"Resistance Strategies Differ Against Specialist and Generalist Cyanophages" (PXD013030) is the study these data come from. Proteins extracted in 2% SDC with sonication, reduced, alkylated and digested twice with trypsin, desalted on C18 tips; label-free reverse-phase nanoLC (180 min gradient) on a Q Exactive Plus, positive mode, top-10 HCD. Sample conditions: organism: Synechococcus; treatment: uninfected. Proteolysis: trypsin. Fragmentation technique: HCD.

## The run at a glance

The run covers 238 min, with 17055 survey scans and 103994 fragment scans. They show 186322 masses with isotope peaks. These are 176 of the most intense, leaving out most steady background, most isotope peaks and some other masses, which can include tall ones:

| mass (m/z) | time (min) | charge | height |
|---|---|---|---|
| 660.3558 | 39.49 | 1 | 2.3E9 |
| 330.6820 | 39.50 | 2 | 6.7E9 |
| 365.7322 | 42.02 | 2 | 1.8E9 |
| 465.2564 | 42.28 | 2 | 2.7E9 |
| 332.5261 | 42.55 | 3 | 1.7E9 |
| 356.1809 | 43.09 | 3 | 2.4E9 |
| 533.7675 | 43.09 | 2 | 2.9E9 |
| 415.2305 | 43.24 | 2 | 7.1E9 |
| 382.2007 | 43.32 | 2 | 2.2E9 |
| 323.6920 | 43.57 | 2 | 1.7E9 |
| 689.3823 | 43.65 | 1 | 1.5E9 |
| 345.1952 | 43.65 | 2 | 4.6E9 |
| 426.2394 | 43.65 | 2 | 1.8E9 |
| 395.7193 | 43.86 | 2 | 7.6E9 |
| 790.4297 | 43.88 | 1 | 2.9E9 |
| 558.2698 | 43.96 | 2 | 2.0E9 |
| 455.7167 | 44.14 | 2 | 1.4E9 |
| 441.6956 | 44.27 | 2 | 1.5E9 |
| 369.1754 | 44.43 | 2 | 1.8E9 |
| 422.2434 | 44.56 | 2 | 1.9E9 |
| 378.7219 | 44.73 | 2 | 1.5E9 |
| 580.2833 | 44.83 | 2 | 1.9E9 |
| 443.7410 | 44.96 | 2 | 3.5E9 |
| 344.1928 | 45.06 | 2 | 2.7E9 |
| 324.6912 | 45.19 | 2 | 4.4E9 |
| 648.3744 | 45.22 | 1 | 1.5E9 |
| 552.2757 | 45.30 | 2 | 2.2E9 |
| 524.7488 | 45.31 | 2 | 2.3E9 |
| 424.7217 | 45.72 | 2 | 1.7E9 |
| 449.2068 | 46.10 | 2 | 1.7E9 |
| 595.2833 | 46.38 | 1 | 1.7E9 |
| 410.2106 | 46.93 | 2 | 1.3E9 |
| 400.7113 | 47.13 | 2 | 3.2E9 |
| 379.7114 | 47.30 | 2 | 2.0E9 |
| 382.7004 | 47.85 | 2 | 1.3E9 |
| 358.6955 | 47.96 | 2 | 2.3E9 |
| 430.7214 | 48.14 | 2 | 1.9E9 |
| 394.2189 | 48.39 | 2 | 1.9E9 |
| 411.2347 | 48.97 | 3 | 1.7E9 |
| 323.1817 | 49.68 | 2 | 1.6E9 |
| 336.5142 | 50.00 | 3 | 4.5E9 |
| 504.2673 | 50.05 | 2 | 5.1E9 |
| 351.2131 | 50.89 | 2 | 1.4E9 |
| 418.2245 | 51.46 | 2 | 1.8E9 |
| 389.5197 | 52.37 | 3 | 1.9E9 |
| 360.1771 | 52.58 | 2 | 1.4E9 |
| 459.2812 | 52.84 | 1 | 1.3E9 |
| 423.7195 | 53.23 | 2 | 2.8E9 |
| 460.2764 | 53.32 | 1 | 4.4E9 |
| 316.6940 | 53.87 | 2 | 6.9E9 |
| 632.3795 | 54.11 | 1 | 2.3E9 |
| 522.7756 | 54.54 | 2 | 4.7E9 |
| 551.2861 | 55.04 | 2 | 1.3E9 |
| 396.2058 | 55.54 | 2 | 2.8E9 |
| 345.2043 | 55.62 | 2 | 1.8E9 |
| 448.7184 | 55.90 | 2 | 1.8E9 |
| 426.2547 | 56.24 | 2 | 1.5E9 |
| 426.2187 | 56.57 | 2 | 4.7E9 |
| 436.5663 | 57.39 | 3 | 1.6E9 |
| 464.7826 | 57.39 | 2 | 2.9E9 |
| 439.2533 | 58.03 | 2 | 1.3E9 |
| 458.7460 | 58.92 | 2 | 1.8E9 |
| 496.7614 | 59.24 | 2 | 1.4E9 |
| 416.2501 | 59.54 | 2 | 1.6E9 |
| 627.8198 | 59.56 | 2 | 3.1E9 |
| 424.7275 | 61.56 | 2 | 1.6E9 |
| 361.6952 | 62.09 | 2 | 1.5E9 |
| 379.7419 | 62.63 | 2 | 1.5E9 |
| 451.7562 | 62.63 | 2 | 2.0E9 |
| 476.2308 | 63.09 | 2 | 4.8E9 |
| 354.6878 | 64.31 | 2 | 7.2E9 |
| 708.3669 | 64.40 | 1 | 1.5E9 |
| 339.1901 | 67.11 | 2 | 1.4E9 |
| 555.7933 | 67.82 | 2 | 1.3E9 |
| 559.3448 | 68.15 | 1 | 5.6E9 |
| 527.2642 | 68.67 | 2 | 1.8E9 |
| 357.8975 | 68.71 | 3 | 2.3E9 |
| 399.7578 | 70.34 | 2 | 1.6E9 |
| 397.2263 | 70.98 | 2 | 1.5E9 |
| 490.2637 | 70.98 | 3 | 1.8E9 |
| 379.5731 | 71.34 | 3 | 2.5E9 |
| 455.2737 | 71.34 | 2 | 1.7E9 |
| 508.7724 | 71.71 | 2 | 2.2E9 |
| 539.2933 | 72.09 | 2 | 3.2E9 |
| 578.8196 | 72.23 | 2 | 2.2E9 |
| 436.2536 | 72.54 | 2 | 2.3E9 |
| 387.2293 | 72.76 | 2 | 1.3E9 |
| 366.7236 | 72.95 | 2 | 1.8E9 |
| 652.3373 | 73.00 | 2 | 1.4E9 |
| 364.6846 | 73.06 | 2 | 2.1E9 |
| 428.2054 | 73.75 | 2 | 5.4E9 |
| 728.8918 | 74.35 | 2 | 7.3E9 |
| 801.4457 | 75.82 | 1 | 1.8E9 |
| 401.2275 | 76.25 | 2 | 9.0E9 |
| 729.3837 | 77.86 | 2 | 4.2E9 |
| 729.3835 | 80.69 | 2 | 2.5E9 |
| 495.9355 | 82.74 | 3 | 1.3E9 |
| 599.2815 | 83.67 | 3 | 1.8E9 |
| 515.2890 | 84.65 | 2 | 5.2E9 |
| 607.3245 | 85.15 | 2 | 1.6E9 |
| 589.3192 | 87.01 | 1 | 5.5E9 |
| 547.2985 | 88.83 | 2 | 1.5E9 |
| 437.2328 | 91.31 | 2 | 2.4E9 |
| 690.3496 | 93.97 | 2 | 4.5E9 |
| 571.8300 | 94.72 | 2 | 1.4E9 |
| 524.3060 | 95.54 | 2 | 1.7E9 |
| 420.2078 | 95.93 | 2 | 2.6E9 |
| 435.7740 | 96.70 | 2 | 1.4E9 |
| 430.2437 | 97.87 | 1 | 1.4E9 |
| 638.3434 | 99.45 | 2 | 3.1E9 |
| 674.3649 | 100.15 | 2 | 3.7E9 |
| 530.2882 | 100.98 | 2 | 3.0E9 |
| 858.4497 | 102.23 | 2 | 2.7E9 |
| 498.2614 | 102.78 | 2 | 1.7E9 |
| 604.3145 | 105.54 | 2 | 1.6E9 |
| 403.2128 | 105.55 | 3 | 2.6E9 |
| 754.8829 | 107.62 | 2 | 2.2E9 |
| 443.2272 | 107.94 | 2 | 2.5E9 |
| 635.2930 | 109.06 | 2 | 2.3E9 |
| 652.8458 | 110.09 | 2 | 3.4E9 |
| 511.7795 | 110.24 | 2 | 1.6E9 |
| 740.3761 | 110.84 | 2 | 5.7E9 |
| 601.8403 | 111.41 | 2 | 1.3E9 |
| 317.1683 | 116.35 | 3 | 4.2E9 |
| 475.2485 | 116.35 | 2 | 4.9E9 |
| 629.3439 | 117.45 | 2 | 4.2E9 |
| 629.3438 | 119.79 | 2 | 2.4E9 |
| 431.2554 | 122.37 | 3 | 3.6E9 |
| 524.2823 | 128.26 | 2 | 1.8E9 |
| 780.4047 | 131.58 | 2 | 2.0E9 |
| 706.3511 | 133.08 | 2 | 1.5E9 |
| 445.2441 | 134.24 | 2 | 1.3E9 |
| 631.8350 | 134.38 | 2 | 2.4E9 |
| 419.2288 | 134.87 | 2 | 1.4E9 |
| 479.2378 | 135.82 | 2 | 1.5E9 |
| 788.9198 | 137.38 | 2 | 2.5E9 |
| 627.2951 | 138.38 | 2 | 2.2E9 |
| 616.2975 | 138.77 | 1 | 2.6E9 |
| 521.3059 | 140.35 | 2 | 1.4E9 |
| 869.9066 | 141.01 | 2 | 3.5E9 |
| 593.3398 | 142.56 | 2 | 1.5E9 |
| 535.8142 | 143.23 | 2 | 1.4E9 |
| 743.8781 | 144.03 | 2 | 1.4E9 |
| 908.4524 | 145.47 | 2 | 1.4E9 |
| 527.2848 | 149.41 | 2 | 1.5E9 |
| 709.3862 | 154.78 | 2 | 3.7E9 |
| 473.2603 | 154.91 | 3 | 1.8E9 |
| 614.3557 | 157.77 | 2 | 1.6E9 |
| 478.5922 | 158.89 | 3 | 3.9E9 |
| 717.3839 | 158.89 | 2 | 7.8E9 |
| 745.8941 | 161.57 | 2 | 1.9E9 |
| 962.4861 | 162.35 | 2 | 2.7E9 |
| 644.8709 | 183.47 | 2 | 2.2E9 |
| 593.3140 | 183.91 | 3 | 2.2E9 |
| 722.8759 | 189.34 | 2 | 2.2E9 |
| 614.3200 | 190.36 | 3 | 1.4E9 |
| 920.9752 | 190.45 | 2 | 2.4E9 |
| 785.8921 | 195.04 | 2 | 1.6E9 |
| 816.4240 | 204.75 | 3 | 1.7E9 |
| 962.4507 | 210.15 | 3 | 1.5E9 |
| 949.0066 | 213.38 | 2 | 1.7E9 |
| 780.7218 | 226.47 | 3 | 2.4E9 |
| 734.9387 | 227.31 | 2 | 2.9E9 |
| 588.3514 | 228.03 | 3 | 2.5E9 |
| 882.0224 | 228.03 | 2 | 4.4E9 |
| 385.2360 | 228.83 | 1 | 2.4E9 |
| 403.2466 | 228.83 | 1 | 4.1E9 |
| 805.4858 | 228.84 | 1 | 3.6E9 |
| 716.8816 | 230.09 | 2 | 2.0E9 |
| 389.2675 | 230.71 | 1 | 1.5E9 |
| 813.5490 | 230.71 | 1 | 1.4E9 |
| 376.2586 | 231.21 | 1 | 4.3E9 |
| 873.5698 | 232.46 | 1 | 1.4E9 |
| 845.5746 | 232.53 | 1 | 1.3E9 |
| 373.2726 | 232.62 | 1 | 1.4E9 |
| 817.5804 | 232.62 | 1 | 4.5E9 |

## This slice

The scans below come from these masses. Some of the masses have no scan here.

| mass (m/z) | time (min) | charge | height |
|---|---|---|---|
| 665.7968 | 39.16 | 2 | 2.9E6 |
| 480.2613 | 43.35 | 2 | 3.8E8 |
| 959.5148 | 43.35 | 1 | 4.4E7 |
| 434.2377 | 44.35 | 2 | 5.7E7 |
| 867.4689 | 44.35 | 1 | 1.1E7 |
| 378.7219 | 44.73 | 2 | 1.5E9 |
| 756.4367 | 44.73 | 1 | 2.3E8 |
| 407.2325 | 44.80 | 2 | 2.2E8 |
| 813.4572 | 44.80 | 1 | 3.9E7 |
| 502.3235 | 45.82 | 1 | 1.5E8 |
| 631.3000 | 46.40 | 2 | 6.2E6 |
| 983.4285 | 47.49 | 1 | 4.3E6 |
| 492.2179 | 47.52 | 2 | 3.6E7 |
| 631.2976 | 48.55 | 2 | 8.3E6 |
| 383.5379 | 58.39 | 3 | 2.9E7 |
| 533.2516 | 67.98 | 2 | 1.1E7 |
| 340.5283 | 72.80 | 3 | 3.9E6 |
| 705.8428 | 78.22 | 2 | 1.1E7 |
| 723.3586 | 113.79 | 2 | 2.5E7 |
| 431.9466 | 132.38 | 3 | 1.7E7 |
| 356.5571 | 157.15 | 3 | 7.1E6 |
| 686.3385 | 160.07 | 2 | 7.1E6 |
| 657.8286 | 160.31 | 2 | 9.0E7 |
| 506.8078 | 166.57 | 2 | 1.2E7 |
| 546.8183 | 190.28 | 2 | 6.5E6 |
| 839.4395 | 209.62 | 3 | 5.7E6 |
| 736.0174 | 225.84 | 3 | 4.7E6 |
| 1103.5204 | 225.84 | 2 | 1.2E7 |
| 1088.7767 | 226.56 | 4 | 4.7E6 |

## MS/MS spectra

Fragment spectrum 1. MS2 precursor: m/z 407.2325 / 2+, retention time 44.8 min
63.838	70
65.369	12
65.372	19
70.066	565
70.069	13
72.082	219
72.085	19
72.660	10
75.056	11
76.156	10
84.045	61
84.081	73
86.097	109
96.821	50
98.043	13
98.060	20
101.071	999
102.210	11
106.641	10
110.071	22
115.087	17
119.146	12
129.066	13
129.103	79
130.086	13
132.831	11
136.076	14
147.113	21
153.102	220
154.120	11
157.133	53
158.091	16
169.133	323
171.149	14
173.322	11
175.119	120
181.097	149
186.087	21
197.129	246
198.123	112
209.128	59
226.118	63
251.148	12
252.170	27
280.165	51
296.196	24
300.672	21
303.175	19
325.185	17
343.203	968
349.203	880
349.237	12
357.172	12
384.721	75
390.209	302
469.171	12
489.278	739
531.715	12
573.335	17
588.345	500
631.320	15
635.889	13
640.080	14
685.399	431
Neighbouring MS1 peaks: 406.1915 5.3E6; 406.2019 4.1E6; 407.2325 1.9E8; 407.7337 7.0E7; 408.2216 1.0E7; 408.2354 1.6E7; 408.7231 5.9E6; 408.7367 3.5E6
Peak assignments:
ion	m/z
imm(P)	70.066
imm(V)	72.082
imm(Q-NH3)	84.045
a1	101.071
b1	129.066
y1-NH3	158.091
PV-CO internal	169.133
y1	175.119
PV internal	197.129
a2	198.123
b2	226.118
PVV internal	296.196
y2	303.175
b3	325.185
y6 2+	343.203
y3	390.209
y4	489.278
y5	588.345
y6	685.399
Best candidate: [Carbamidomethyl]-APVVSQR - probable

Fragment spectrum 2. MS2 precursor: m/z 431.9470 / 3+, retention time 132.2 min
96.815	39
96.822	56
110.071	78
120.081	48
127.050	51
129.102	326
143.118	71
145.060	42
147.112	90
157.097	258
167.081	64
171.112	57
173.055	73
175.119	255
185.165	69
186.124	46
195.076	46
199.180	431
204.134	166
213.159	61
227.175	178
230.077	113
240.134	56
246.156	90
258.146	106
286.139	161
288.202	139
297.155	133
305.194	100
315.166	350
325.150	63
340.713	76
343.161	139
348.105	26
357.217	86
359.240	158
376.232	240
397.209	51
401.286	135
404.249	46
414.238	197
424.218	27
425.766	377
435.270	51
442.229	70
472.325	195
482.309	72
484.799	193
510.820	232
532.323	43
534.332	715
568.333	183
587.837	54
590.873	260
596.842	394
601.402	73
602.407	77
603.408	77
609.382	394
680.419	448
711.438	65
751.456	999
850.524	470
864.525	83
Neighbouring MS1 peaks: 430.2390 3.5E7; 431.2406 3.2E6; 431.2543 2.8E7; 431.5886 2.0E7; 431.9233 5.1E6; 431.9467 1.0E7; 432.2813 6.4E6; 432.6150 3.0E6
Peak assignments:
ion	m/z
y1-H2O	129.102
y1	147.112
y2-H2O	186.124
a2	199.180
y2	204.134
b2	227.175
SLG-H2O internal	240.134
SLG internal	258.146
y4	404.249
y9 2+	484.799
y10 2+	534.332
y11 2+	590.873
y7	711.438
Best candidate: LLVTRPPISLGK - confident

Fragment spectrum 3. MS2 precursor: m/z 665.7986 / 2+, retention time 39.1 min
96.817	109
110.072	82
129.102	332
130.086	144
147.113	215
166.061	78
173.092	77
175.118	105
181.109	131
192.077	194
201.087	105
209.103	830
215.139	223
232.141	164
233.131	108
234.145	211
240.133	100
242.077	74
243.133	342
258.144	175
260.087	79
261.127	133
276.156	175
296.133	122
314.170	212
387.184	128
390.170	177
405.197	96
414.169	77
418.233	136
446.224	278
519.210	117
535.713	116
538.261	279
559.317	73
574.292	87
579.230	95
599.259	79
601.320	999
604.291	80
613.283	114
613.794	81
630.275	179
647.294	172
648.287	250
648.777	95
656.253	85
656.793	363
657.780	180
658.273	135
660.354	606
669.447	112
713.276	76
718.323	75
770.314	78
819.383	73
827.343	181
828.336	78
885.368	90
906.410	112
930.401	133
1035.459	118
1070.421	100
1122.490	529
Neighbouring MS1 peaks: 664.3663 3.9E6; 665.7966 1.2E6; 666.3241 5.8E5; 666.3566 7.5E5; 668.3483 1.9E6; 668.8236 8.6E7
Peak assignments:
ion	m/z
imm(H)	110.072
y1-H2O	129.102
y1-NH3	130.086
y1	147.113
a2	181.109
b2	209.103
y2	234.145
b3	296.133
y4	446.224
y12 2+	630.275
y6	647.294
prec-H2O 2+	656.793
y8	819.383
b9	885.368
y9	906.410
y10	1035.459
y11	1122.490
Best candidate: AHSESTASNPDSK - confident

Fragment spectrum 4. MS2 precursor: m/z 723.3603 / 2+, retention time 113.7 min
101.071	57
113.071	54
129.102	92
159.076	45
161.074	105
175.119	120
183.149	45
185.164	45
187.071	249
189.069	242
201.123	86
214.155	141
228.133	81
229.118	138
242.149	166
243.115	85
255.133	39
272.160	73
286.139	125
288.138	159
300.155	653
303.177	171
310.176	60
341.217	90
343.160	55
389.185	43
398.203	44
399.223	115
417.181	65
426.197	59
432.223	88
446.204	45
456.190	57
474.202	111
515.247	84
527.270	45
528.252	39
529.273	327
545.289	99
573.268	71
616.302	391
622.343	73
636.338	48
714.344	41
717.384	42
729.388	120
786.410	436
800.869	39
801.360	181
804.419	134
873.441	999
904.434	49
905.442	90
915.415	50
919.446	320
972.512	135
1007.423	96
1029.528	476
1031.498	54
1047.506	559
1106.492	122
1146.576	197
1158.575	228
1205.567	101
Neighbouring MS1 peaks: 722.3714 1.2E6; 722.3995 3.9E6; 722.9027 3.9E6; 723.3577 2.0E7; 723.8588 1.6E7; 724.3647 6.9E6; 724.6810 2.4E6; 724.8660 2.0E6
Peak assignments:
ion	m/z
imm(Q)	101.071
a2	159.076
y1	175.119
b2	187.071
a3	272.160
b3	300.155
y2	303.177
LVQ internal	341.217
VQD internal	343.160
b4	399.223
y3	432.223
y9-H2O 2+	515.247
y6	717.384
y7-H2O	786.410
y7	804.419
y8	919.446
y9	1047.506
y10	1146.576
Best candidate: DALVQDSTALEQR - probable

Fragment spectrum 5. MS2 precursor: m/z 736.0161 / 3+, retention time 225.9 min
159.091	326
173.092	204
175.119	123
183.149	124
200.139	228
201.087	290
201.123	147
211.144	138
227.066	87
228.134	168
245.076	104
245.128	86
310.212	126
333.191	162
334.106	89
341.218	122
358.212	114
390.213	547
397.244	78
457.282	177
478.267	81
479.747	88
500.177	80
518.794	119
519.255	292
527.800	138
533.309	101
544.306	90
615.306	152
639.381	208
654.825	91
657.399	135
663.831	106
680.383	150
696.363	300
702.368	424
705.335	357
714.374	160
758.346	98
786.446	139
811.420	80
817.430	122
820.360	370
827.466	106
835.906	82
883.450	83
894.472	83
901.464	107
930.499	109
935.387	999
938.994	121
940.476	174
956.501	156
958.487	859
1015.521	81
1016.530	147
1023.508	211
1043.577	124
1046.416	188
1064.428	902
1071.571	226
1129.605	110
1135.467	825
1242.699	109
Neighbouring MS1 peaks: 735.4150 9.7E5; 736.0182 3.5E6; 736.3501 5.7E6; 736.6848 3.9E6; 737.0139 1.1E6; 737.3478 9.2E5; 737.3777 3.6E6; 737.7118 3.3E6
Peak assignments:
ion	m/z
imm(W)	159.091
AE-CO internal	173.092
PI-CO internal	183.149
AE internal	201.087
SI internal	201.123
PI internal	211.144
ED-H2O internal	227.066
ED internal	245.076
b2	245.128
PIV internal	310.212
y2	333.191
b3	358.212
y3	390.213
PIVS internal	397.244
b4	457.282
y4	519.255
b6-H2O	639.381
b6	657.399
y5	705.335
b7	786.446
y6	820.360
b8-H2O	883.450
b8	901.464
y7	935.387
b9-H2O	940.476
b9	958.487
a10	1043.577
y8-H2O	1046.416
y8	1064.428
b10	1071.571
y9	1135.467
Best candidate: FPIVSIEDGLAEDDWEGWK - confident

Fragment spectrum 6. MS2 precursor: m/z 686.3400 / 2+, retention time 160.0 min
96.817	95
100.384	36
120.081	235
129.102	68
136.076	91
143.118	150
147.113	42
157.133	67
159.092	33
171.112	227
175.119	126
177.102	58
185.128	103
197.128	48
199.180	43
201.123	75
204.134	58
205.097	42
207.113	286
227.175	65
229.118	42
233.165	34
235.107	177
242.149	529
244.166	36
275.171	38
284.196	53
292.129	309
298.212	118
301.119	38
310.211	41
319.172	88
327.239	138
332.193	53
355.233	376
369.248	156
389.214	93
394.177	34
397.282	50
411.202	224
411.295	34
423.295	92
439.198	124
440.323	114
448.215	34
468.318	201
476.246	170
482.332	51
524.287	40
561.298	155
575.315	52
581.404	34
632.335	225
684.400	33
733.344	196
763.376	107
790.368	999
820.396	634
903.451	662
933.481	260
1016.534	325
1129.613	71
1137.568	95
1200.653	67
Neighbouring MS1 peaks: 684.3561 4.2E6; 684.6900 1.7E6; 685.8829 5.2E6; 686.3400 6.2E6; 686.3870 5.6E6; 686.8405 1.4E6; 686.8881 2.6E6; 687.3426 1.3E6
Peak assignments: no assignments
Best candidate: no reliable match

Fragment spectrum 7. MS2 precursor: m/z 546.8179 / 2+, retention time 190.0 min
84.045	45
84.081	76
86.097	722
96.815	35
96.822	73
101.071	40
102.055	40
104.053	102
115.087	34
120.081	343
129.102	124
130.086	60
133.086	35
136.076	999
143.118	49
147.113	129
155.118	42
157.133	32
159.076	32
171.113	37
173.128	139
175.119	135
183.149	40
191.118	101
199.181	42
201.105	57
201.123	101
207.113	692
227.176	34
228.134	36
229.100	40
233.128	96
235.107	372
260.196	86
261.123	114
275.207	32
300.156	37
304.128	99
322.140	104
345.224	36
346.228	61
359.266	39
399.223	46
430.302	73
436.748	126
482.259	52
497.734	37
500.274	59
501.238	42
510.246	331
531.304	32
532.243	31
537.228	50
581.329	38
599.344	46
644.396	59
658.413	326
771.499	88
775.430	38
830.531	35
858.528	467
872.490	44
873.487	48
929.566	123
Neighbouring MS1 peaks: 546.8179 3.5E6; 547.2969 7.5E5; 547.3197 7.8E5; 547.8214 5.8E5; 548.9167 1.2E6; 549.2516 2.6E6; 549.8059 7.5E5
Peak assignments:
ion	m/z
imm(K-NH3)	84.081
imm(L/I)	86.097
y1-H2O	129.102
y1-NH3	130.086
imm(Y)	136.076
AV-CO internal	143.118
y1	147.113
AS internal	159.076
AV internal	171.113
SI-CO internal	173.128
IL-CO internal	199.181
SI internal	201.123
a2	207.113
IL internal	227.176
b2	235.107
y2	260.196
LDA internal	300.156
b3-H2O	304.128
b3	322.140
y3	359.266
LDAV internal	399.223
y4	430.302
y6	658.413
y7	771.499
y8	858.528
y9	929.566
Best candidate: YASILDAVLK - confident

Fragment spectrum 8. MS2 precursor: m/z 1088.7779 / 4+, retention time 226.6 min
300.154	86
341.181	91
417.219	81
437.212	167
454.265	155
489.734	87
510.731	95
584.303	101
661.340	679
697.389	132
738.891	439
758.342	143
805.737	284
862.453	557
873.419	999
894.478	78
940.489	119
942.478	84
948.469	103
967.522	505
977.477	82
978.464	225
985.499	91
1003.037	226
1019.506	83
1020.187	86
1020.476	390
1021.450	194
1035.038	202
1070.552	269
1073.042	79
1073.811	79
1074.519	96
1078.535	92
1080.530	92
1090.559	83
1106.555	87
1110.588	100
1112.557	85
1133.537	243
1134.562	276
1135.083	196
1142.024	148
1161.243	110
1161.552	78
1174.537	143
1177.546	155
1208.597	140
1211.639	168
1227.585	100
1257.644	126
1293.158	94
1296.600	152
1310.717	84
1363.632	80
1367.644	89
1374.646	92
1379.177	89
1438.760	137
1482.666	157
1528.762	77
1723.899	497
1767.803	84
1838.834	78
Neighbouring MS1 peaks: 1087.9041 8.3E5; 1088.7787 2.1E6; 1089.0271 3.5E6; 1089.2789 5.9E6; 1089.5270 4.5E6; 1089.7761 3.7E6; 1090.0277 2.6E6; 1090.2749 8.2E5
Peak assignments:
ion	m/z
IDA internal	300.154
PDK internal	341.181
y3	417.219
y7 2+	437.212
y8 2+	510.731
y5	661.340
b14 2+	738.891
b23 3+	805.737
y7	873.419
b19 2+	985.499
b30 3+	1019.506
b20 2+	1035.038
b21 2+	1070.552
y39 4+	1074.519
b11-H2O	1106.555
y9	1133.537
b24 2+	1257.644
b25 2+	1293.158
y10	1296.600
y11	1367.644
b27 2+	1379.177
y12	1482.666
b30 2+	1528.762
y15	1767.803
y16	1838.834
Best candidate: GGVDPDKDVQIRPVPPPDSVAQM[Oxidation]VAGDIDAYLM[Oxidation]PDPFNQR - probable

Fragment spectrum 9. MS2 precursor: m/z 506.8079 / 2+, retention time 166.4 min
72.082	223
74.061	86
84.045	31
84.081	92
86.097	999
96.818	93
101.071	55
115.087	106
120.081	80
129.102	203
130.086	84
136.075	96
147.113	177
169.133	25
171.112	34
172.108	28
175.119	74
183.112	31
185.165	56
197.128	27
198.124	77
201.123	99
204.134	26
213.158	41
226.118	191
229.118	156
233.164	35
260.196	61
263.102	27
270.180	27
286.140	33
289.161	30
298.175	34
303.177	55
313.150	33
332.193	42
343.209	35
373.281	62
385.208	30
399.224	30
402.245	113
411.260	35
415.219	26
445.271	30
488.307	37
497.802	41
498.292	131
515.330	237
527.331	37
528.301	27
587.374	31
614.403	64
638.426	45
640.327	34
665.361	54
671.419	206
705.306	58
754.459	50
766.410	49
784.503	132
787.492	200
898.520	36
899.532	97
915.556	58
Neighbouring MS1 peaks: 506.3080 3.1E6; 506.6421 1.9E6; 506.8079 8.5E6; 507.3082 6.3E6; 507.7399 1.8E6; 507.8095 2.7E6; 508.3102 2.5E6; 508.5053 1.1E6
Peak assignments:
ion	m/z
imm(V)	72.082
imm(L/I)	86.097
LG internal	171.112
y1	175.119
VL-CO internal	185.165
a2	201.123
VL internal	213.158
b2	229.118
LGV internal	270.180
DLG internal	286.140
y3	303.177
DLGV internal	385.208
b4	399.224
y4	402.245
prec-H2O 2+	497.802
b5	498.292
y5	515.330
y6	614.403
y7	671.419
y8	784.503
y9	899.532
Best candidate: IDLGVLVAGR - probable

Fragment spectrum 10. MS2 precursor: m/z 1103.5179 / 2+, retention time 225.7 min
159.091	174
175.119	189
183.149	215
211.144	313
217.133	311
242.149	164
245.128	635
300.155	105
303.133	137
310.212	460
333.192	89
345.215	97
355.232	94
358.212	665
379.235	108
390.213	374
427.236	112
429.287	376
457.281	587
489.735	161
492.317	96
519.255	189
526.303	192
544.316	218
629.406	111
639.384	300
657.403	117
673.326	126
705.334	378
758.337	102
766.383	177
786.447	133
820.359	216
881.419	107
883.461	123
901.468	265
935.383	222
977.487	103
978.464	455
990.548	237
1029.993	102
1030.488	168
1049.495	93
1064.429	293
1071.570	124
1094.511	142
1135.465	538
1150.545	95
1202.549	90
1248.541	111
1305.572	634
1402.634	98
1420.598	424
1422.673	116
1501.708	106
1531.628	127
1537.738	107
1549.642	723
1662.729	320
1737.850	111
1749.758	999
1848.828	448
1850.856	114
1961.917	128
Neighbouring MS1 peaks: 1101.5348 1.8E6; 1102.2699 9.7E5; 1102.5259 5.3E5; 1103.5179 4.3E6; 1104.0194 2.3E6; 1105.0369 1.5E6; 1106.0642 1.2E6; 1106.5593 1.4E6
Same neutral mass as scan 5, in a different charge state and at about the same time. Recurring here: scan 5's y2, y3, y4, y5, y6, y7, y8 and y9.
Peak assignments:
ion	m/z
imm(W)	159.091
PI-CO internal	183.149
PI internal	211.144
a2	217.133
GLA internal	242.149
b2	245.128
PIV internal	310.212
y2	333.192
b3	358.212
y3	390.213
a4	429.287
b4	457.281
y4	519.255
b5-H2O	526.303
b5	544.316
a6	629.406
b6-H2O	639.384
b6	657.403
y5	705.334
b7	786.447
y6	820.359
b8-H2O	883.461
b8	901.468
y7	935.383
y18 2+	1029.993
y18 2+ 13C	1030.488
y8	1064.429
b10	1071.570
prec-H2O 2+	1094.511
y9	1135.465
y10	1248.541
y11	1305.572
y12	1420.598
b14	1501.708
y13-H2O	1531.628
y13	1549.642
y14	1662.729
y15	1749.758
y16	1848.828
y17	1961.917
Best candidate: FPIVSIEDGLAEDDWEGWK - confident

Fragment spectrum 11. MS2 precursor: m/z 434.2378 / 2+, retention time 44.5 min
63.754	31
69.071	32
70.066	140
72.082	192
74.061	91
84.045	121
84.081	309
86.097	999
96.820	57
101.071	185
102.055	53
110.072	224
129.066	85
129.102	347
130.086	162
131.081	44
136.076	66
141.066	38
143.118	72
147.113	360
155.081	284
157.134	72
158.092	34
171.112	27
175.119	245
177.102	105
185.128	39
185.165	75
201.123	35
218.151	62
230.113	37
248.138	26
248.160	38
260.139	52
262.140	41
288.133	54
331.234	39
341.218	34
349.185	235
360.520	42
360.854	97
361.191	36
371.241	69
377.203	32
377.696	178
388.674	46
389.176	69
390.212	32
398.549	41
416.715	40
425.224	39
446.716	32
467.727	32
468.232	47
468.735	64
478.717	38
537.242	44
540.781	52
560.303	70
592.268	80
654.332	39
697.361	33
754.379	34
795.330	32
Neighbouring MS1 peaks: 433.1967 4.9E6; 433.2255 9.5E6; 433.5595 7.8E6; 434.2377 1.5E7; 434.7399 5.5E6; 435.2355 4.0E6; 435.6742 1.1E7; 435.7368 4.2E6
Peak assignments:
ion	m/z
imm(K-NH3)	84.081
imm(L/I)	86.097
imm(H)	110.072
y1-H2O	129.102
y1-NH3	130.086
a2	143.118
y1	147.113
LA-CO internal	157.134
b2	171.112
LA internal	185.128
y2-NH3	201.123
y2	218.151
y3	331.234
y6 2+	349.185
y7 2+	377.696
b5	537.242
y5	560.303
y6	697.361
y7	754.379
Best candidate: LGHNDLAK - confident

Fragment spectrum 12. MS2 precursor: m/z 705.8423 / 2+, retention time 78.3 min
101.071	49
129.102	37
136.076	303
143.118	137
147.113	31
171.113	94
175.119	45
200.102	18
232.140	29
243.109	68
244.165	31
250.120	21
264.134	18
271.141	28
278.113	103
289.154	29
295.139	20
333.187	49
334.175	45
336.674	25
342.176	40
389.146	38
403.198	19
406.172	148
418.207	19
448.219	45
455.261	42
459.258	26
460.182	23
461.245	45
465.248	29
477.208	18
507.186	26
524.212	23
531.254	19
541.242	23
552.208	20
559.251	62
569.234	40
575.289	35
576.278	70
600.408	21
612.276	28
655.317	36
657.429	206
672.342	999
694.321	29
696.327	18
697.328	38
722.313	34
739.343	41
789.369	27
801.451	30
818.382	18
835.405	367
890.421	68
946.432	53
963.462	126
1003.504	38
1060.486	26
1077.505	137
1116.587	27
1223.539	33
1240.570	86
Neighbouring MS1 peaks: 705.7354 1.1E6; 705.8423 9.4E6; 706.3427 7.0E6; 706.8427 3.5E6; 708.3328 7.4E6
Peak assignments:
ion	m/z
imm(Q)	101.071
imm(Y)	136.076
a2	143.118
b2	171.113
y1	175.119
y2	232.140
NQ internal	243.109
YN-CO internal	250.120
YN internal	278.113
y3	333.187
b3	334.175
y7 2+	336.674
YNQ internal	406.172
y8 2+	418.207
b4	448.219
y5	461.245
b5-NH3	559.251
YNQY internal	569.234
y6	575.289
b5	576.278
y11-NH3 2+	612.276
y7-NH3	655.317
y7	672.342
prec-NH3 2+	697.328
b6-NH3	722.313
b6	739.343
b7-H2O	818.382
y8	835.405
y9-NH3	946.432
y9	963.462
b10-H2O	1060.486
y10	1077.505
y11-NH3	1223.539
y11	1240.570
Best candidate: AVYNQYPNGATGR - confident

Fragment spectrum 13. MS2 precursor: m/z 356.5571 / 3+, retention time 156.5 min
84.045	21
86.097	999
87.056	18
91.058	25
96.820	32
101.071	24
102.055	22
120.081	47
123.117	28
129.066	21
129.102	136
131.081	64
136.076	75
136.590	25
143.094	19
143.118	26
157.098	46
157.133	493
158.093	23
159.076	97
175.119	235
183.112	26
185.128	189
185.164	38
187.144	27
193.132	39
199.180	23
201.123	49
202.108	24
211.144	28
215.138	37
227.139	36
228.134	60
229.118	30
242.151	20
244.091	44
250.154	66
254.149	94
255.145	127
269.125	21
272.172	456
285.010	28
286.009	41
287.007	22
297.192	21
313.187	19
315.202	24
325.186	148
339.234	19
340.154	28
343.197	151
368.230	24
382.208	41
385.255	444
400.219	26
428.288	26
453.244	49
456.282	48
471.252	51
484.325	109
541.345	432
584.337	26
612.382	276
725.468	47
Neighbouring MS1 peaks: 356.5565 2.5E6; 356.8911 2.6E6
Peak assignments:
ion	m/z
imm(L/I)	86.097
AG-CO internal	101.071
AG internal	129.066
GV-CO internal	129.102
SA-CO internal	131.081
y2 2+	136.590
GV internal	157.098
a2	157.133
y1-NH3	158.093
SA internal	159.076
y1	175.119
IS-H2O internal	183.112
b2	185.128
y3 2+	193.132
IS internal	201.123
LP internal	211.144
AGV internal	228.134
LAG internal	242.151
b3-H2O	254.149
y2-NH3	255.145
y2	272.172
ALAG internal	313.187
a4	315.202
b4-H2O	325.186
b4	343.197
y3-NH3	368.230
y3	385.255
a5	428.288
b5	456.282
y4	484.325
y5	541.345
b7	584.337
y6	612.382
y7	725.468
Best candidate: AISALAGVLPR - confident

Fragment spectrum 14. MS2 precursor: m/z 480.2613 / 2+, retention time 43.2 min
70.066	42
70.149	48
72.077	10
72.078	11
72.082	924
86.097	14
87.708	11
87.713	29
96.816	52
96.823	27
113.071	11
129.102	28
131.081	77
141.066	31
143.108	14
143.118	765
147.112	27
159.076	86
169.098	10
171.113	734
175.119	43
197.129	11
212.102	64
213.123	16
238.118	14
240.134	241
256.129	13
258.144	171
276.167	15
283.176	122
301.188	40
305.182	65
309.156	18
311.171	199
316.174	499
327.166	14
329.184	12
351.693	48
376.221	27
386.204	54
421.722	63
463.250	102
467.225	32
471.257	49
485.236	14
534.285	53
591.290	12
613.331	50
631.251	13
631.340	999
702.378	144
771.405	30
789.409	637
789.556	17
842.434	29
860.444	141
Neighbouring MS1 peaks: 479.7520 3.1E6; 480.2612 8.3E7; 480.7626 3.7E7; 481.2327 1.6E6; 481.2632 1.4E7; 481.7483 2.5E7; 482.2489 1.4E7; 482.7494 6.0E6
Peak assignments:
ion	m/z
imm(P)	70.066
imm(V)	72.082
y1-H2O	129.102
AS-CO internal	131.081
AS-H2O internal	141.066
a2	143.118
y1	147.112
AS internal	159.076
AP internal	169.098
b2	171.113
SAP-H2O internal	238.118
b3-H2O	240.134
SAP internal	256.129
b3	258.144
a4	301.188
y3	305.182
b4-H2O	311.171
y7 2+	316.174
ASAP internal	327.166
b4	329.184
y8 2+	351.693
y4	376.221
y9-H2O 2+	386.204
y10-H2O 2+	421.722
y5	463.250
prec-H2O 2+	471.257
PASAGT internal	485.236
y6	534.285
y7-H2O	613.331
y7	631.340
y8	702.378
y9-H2O	771.405
y9	789.409
y10-H2O	842.434
y10	860.444
Best candidate: VASAPASAGTK - confident

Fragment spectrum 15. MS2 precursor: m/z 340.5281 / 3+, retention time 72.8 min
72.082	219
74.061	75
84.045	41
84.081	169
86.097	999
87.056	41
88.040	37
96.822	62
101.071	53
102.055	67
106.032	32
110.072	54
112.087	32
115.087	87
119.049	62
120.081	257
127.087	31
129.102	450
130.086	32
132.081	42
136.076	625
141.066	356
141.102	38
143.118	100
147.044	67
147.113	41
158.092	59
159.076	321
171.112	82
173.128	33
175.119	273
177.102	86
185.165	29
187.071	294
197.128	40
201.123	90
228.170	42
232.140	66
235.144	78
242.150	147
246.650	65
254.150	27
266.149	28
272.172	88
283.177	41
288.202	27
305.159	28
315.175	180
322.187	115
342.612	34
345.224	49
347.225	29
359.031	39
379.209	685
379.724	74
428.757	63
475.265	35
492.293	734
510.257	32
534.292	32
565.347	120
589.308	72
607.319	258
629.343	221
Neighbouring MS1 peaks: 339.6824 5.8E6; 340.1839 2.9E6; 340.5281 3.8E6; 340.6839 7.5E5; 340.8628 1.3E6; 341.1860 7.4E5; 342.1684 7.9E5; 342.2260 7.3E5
Peak assignments:
ion	m/z
imm(V)	72.082
imm(K-NH3)	84.081
imm(L/I)	86.097
imm(R-NH3)	112.087
imm(Y)	136.076
y1-NH3	158.092
y1	175.119
a2	235.144
y2	272.172
y5-CH4SO 2+	283.177
y5 2+	315.175
y7 2+	428.757
y5-CH4SO	565.347
y5	629.343
Best candidate: YVKPM[Oxidation]LPR - probable

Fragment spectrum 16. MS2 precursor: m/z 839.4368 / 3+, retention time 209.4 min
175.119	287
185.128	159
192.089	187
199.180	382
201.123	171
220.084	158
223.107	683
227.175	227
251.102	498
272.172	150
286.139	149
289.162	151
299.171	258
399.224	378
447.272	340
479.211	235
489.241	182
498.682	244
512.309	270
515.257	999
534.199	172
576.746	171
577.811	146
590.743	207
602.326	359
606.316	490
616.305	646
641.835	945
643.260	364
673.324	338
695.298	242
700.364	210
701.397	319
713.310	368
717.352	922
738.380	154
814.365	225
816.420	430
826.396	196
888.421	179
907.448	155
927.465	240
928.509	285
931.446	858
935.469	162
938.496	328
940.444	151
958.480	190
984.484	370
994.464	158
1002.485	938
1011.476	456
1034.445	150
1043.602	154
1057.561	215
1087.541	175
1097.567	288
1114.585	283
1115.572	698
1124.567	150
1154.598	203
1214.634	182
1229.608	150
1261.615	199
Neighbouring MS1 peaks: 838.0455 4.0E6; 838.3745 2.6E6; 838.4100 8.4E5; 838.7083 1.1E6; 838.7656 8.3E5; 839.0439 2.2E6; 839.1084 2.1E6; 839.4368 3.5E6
Peak assignments:
ion	m/z
y1	175.119
LA internal	185.128
a2	199.180
IS internal	201.123
b2	227.175
IDG internal	286.139
y2	289.162
b4	399.224
b5	512.309
y4	515.257
y5	616.305
y6	717.352
y7	816.420
y8	931.446
b11-H2O	938.496
y20 2+	958.480
y9	1002.485
b12	1057.561
y10-H2O	1097.567
y10	1115.572
y11	1214.634
Best candidate: IIDGISGGTAATATAVLADVTTPENR isolated at M+2 - probable

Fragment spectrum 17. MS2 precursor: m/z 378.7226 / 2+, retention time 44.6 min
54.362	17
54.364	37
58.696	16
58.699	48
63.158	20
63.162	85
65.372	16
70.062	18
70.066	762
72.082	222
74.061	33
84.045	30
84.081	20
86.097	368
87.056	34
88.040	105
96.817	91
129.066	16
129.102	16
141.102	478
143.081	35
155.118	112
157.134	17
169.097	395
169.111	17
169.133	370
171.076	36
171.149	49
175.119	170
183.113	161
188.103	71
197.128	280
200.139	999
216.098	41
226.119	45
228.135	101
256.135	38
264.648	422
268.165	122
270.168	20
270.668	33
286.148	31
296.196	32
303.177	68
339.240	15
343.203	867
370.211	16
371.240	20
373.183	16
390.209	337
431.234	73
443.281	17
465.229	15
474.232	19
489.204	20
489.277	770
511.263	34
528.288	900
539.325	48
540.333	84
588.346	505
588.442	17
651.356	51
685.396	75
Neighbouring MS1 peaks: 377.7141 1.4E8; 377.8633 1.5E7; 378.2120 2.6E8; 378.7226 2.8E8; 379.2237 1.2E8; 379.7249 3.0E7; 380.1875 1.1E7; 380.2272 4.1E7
Compared with scan 1, the neutral mass is about 57.02 Da lighter. The peaks in common include that scan's y1, y2, y3, y4, y5, y6 and y6 2+. Moved by the same mass: that scan's b2 to 169.097, b3 to 268.165.
Peak assignments:
ion	m/z
imm(P)	70.066
imm(V)	72.082
imm(Q-NH3)	84.045
a2	141.102
b2	169.097
PV-CO internal	169.133
y1	175.119
SQ-CO internal	188.103
PV internal	197.128
SQ internal	216.098
b3	268.165
y2-NH3	286.148
PVV internal	296.196
y2	303.177
y6 2+	343.203
prec-NH3 2+	370.211
y3-NH3	373.183
y3	390.209
y4	489.277
y5	588.346
y6	685.396
Best candidate: APVVSQR - confident

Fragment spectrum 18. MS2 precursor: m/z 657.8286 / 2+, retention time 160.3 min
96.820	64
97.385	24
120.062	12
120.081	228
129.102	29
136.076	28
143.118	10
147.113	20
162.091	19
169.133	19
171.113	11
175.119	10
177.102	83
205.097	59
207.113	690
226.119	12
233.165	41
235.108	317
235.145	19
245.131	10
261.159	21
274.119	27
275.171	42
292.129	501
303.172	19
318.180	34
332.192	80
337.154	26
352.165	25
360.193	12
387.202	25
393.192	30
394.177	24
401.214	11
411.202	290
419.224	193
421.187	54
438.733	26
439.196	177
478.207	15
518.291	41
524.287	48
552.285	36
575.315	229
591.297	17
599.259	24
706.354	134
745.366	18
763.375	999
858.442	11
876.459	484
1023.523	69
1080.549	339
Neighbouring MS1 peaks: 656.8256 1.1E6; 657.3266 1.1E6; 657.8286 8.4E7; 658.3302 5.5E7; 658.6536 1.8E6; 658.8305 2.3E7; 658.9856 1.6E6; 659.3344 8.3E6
Peak assignments:
ion	m/z
imm(F)	120.081
y1-H2O	129.102
IG-CO internal	143.118
y1	147.113
IG internal	171.113
FG-CO internal	177.102
FG internal	205.097
a2	207.113
FI-CO internal	233.165
b2	235.108
FI internal	261.159
b3-H2O	274.119
y3	275.171
b3	292.129
GFI internal	318.180
y4	332.192
FGF internal	352.165
y5-H2O	401.214
a4	411.202
y5	419.224
b4-H2O	421.187
y10 2+	438.733
b4	439.196
y6	518.291
a5	524.287
b5	552.285
y7	575.315
b6-H2O	591.297
y8	706.354
y9-H2O	745.366
y9	763.375
y10-H2O	858.442
y10	876.459
y11	1023.523
y12	1080.549
Best candidate: SFGFIGMGVSGGAK - confident

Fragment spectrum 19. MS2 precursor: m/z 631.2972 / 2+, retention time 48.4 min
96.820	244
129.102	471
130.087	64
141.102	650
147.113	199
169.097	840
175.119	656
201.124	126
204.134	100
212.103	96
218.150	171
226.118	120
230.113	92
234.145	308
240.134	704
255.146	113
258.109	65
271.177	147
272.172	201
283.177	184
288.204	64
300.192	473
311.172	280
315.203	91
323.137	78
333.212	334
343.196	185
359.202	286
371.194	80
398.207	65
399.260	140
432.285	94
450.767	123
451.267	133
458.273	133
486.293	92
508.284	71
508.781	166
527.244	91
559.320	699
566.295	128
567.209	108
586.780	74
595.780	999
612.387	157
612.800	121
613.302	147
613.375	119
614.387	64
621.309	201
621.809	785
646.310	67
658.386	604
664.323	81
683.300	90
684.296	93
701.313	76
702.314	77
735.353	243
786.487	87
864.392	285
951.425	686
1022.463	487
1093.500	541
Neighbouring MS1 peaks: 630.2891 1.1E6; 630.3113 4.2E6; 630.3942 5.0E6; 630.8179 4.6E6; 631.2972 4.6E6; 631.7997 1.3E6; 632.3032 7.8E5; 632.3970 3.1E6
Peak assignments:
ion	m/z
y1-H2O	129.102
y1-NH3	130.087
a2	141.102
y1	147.113
b2	169.097
y2-NH3	201.124
AAS-H2O internal	212.103
y2	218.150
AAS internal	230.113
b3	240.134
a4	283.177
b4	311.172
b5	398.207
b6	527.244
y12-H2O 2+	586.780
y12 2+	595.780
y6-H2O	646.310
y7	735.353
y8	864.392
y9	951.425
y10	1022.463
y11	1093.500
Best candidate: APAASEATTS[Formyl]EAK - possible; APAASEAT[Formyl]TSEAK - unlikely; APAASEATT[Formyl]SEAK - unlikely

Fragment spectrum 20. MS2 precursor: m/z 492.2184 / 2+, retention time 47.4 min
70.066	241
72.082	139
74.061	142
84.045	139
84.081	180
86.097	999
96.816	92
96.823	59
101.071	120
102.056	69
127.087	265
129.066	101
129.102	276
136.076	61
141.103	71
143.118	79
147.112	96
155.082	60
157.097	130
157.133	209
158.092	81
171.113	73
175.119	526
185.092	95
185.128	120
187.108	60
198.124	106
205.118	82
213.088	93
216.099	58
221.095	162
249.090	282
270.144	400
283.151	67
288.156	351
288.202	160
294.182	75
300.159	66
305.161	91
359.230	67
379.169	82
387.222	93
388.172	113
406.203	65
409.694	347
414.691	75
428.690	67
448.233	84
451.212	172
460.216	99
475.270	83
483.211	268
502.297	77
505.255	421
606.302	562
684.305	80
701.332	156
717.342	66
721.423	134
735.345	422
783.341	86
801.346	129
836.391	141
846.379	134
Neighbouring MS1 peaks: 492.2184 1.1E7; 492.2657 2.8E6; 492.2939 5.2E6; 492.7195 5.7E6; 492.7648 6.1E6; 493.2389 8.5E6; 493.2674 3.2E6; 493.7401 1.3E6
Peak assignments:
ion	m/z
imm(T)	74.061
imm(E-H2O)	84.045
imm(L/I)	86.097
imm(E)	102.056
y1-NH3	158.092
y1	175.119
b2-CH4SO	185.092
a2	221.095
b2	249.090
y2	288.202
y7-H2O 2+	409.694
y3	448.233
prec-CH4SO 2+	460.216
prec-H2O 2+	483.211
y4	505.255
y5	606.302
y6	735.345
y7	836.391
Best candidate: M[Oxidation]TETGC[Carbamidomethyl]LR - confident

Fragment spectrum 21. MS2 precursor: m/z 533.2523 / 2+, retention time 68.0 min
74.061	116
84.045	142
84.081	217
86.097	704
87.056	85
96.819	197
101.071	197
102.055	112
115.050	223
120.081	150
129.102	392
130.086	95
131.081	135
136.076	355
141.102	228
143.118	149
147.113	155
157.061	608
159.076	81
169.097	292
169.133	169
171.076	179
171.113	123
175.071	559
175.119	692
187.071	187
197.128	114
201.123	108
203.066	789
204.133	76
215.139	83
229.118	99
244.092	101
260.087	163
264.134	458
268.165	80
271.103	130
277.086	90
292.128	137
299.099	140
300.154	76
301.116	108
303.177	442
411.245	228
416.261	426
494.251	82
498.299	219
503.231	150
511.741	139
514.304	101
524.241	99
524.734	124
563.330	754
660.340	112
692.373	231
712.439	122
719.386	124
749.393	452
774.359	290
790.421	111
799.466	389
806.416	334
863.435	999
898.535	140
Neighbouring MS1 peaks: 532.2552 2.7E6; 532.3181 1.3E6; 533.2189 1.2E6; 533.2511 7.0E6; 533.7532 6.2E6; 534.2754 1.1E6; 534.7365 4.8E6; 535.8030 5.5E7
Peak assignments:
ion	m/z
imm(E-H2O)	84.045
imm(L/I)	86.097
GG-CO internal	87.056
imm(Q)	101.071
imm(E)	102.055
GG internal	115.050
imm(F)	120.081
GE-CO internal	159.076
a2	175.071
y1	175.119
GE internal	187.071
b2	203.066
GGE internal	244.092
b3	260.087
b4-H2O	299.099
GGGE internal	301.116
y2	303.177
y3	416.261
prec-H2O 2+	524.241
prec-NH3 2+	524.734
y4	563.330
y5	692.373
y6	749.393
y7	806.416
y8	863.435
Best candidate: SDGGGEFIQR - confident

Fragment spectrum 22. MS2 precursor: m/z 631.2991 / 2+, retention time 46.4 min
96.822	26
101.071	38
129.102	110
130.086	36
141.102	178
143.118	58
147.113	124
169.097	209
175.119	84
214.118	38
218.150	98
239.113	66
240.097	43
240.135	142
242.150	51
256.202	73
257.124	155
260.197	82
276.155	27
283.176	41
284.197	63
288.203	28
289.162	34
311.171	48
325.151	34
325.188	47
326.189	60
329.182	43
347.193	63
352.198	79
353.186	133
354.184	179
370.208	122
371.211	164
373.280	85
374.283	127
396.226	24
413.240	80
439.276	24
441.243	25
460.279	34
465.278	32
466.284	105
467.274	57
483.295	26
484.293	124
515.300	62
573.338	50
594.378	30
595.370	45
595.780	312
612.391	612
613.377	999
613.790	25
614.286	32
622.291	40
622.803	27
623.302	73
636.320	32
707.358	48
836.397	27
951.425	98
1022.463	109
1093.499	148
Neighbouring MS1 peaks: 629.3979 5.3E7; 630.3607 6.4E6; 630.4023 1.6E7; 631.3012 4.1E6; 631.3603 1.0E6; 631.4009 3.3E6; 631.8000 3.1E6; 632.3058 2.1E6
Peak assignments:
ion	m/z
y1-H2O	129.102
y1-NH3	130.086
a2	141.102
y1	147.113
b2	169.097
y2	218.150
b3	240.135
a4	283.176
b4	311.171
y3-H2O	329.182
y3	347.193
y7 2+	354.184
y12 2+	595.780
prec-H2O 2+	622.291
y6	636.320
y7	707.358
y8	836.397
y9	951.425
y10	1022.463
y11	1093.499
Best candidate: APAAS[Formyl]EATTSEAK - probable

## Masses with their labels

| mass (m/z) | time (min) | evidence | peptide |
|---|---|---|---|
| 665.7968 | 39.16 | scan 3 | AHSESTASNPDSK |
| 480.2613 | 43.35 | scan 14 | VASAPASAGTK |
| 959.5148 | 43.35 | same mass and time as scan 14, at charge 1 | VASAPASAGTK |
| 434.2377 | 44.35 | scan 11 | LGHNDLAK |
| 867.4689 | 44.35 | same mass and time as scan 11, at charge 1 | LGHNDLAK |
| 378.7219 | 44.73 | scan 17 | APVVSQR |
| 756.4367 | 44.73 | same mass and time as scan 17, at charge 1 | APVVSQR |
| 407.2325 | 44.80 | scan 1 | [Carbamidomethyl]-APVVSQR |
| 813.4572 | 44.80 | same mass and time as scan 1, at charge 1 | [Carbamidomethyl]-APVVSQR |
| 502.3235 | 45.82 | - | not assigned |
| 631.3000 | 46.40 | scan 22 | APAAS[Formyl]EATTSEAK |
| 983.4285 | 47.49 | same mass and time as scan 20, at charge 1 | M[Oxidation]TETGC[Carbamidomethyl]LR |
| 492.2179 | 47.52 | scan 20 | M[Oxidation]TETGC[Carbamidomethyl]LR |
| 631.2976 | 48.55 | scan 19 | APAASEATTS[Formyl]EAK (site uncertain) |
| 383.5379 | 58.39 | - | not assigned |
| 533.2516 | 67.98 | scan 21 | SDGGGEFIQR |
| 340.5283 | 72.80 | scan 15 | YVKPM[Oxidation]LPR |
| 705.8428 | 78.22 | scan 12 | AVYNQYPNGATGR |
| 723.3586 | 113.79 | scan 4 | DALVQDSTALEQR |
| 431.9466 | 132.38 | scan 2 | LLVTRPPISLGK |
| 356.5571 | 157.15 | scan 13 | AISALAGVLPR |
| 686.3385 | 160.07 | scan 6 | not assigned |
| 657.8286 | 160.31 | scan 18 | SFGFIGMGVSGGAK |
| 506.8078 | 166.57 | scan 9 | IDLGVLVAGR |
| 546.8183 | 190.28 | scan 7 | YASILDAVLK |
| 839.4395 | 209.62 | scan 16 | IIDGISGGTAATATAVLADVTTPENR isolated at M+2 |
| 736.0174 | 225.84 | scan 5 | FPIVSIEDGLAEDDWEGWK |
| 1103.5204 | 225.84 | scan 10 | FPIVSIEDGLAEDDWEGWK |
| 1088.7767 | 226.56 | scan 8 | GGVDPDKDVQIRPVPPPDSVAQM[Oxidation]VAGDIDAYLM[Oxidation]PDPFNQR |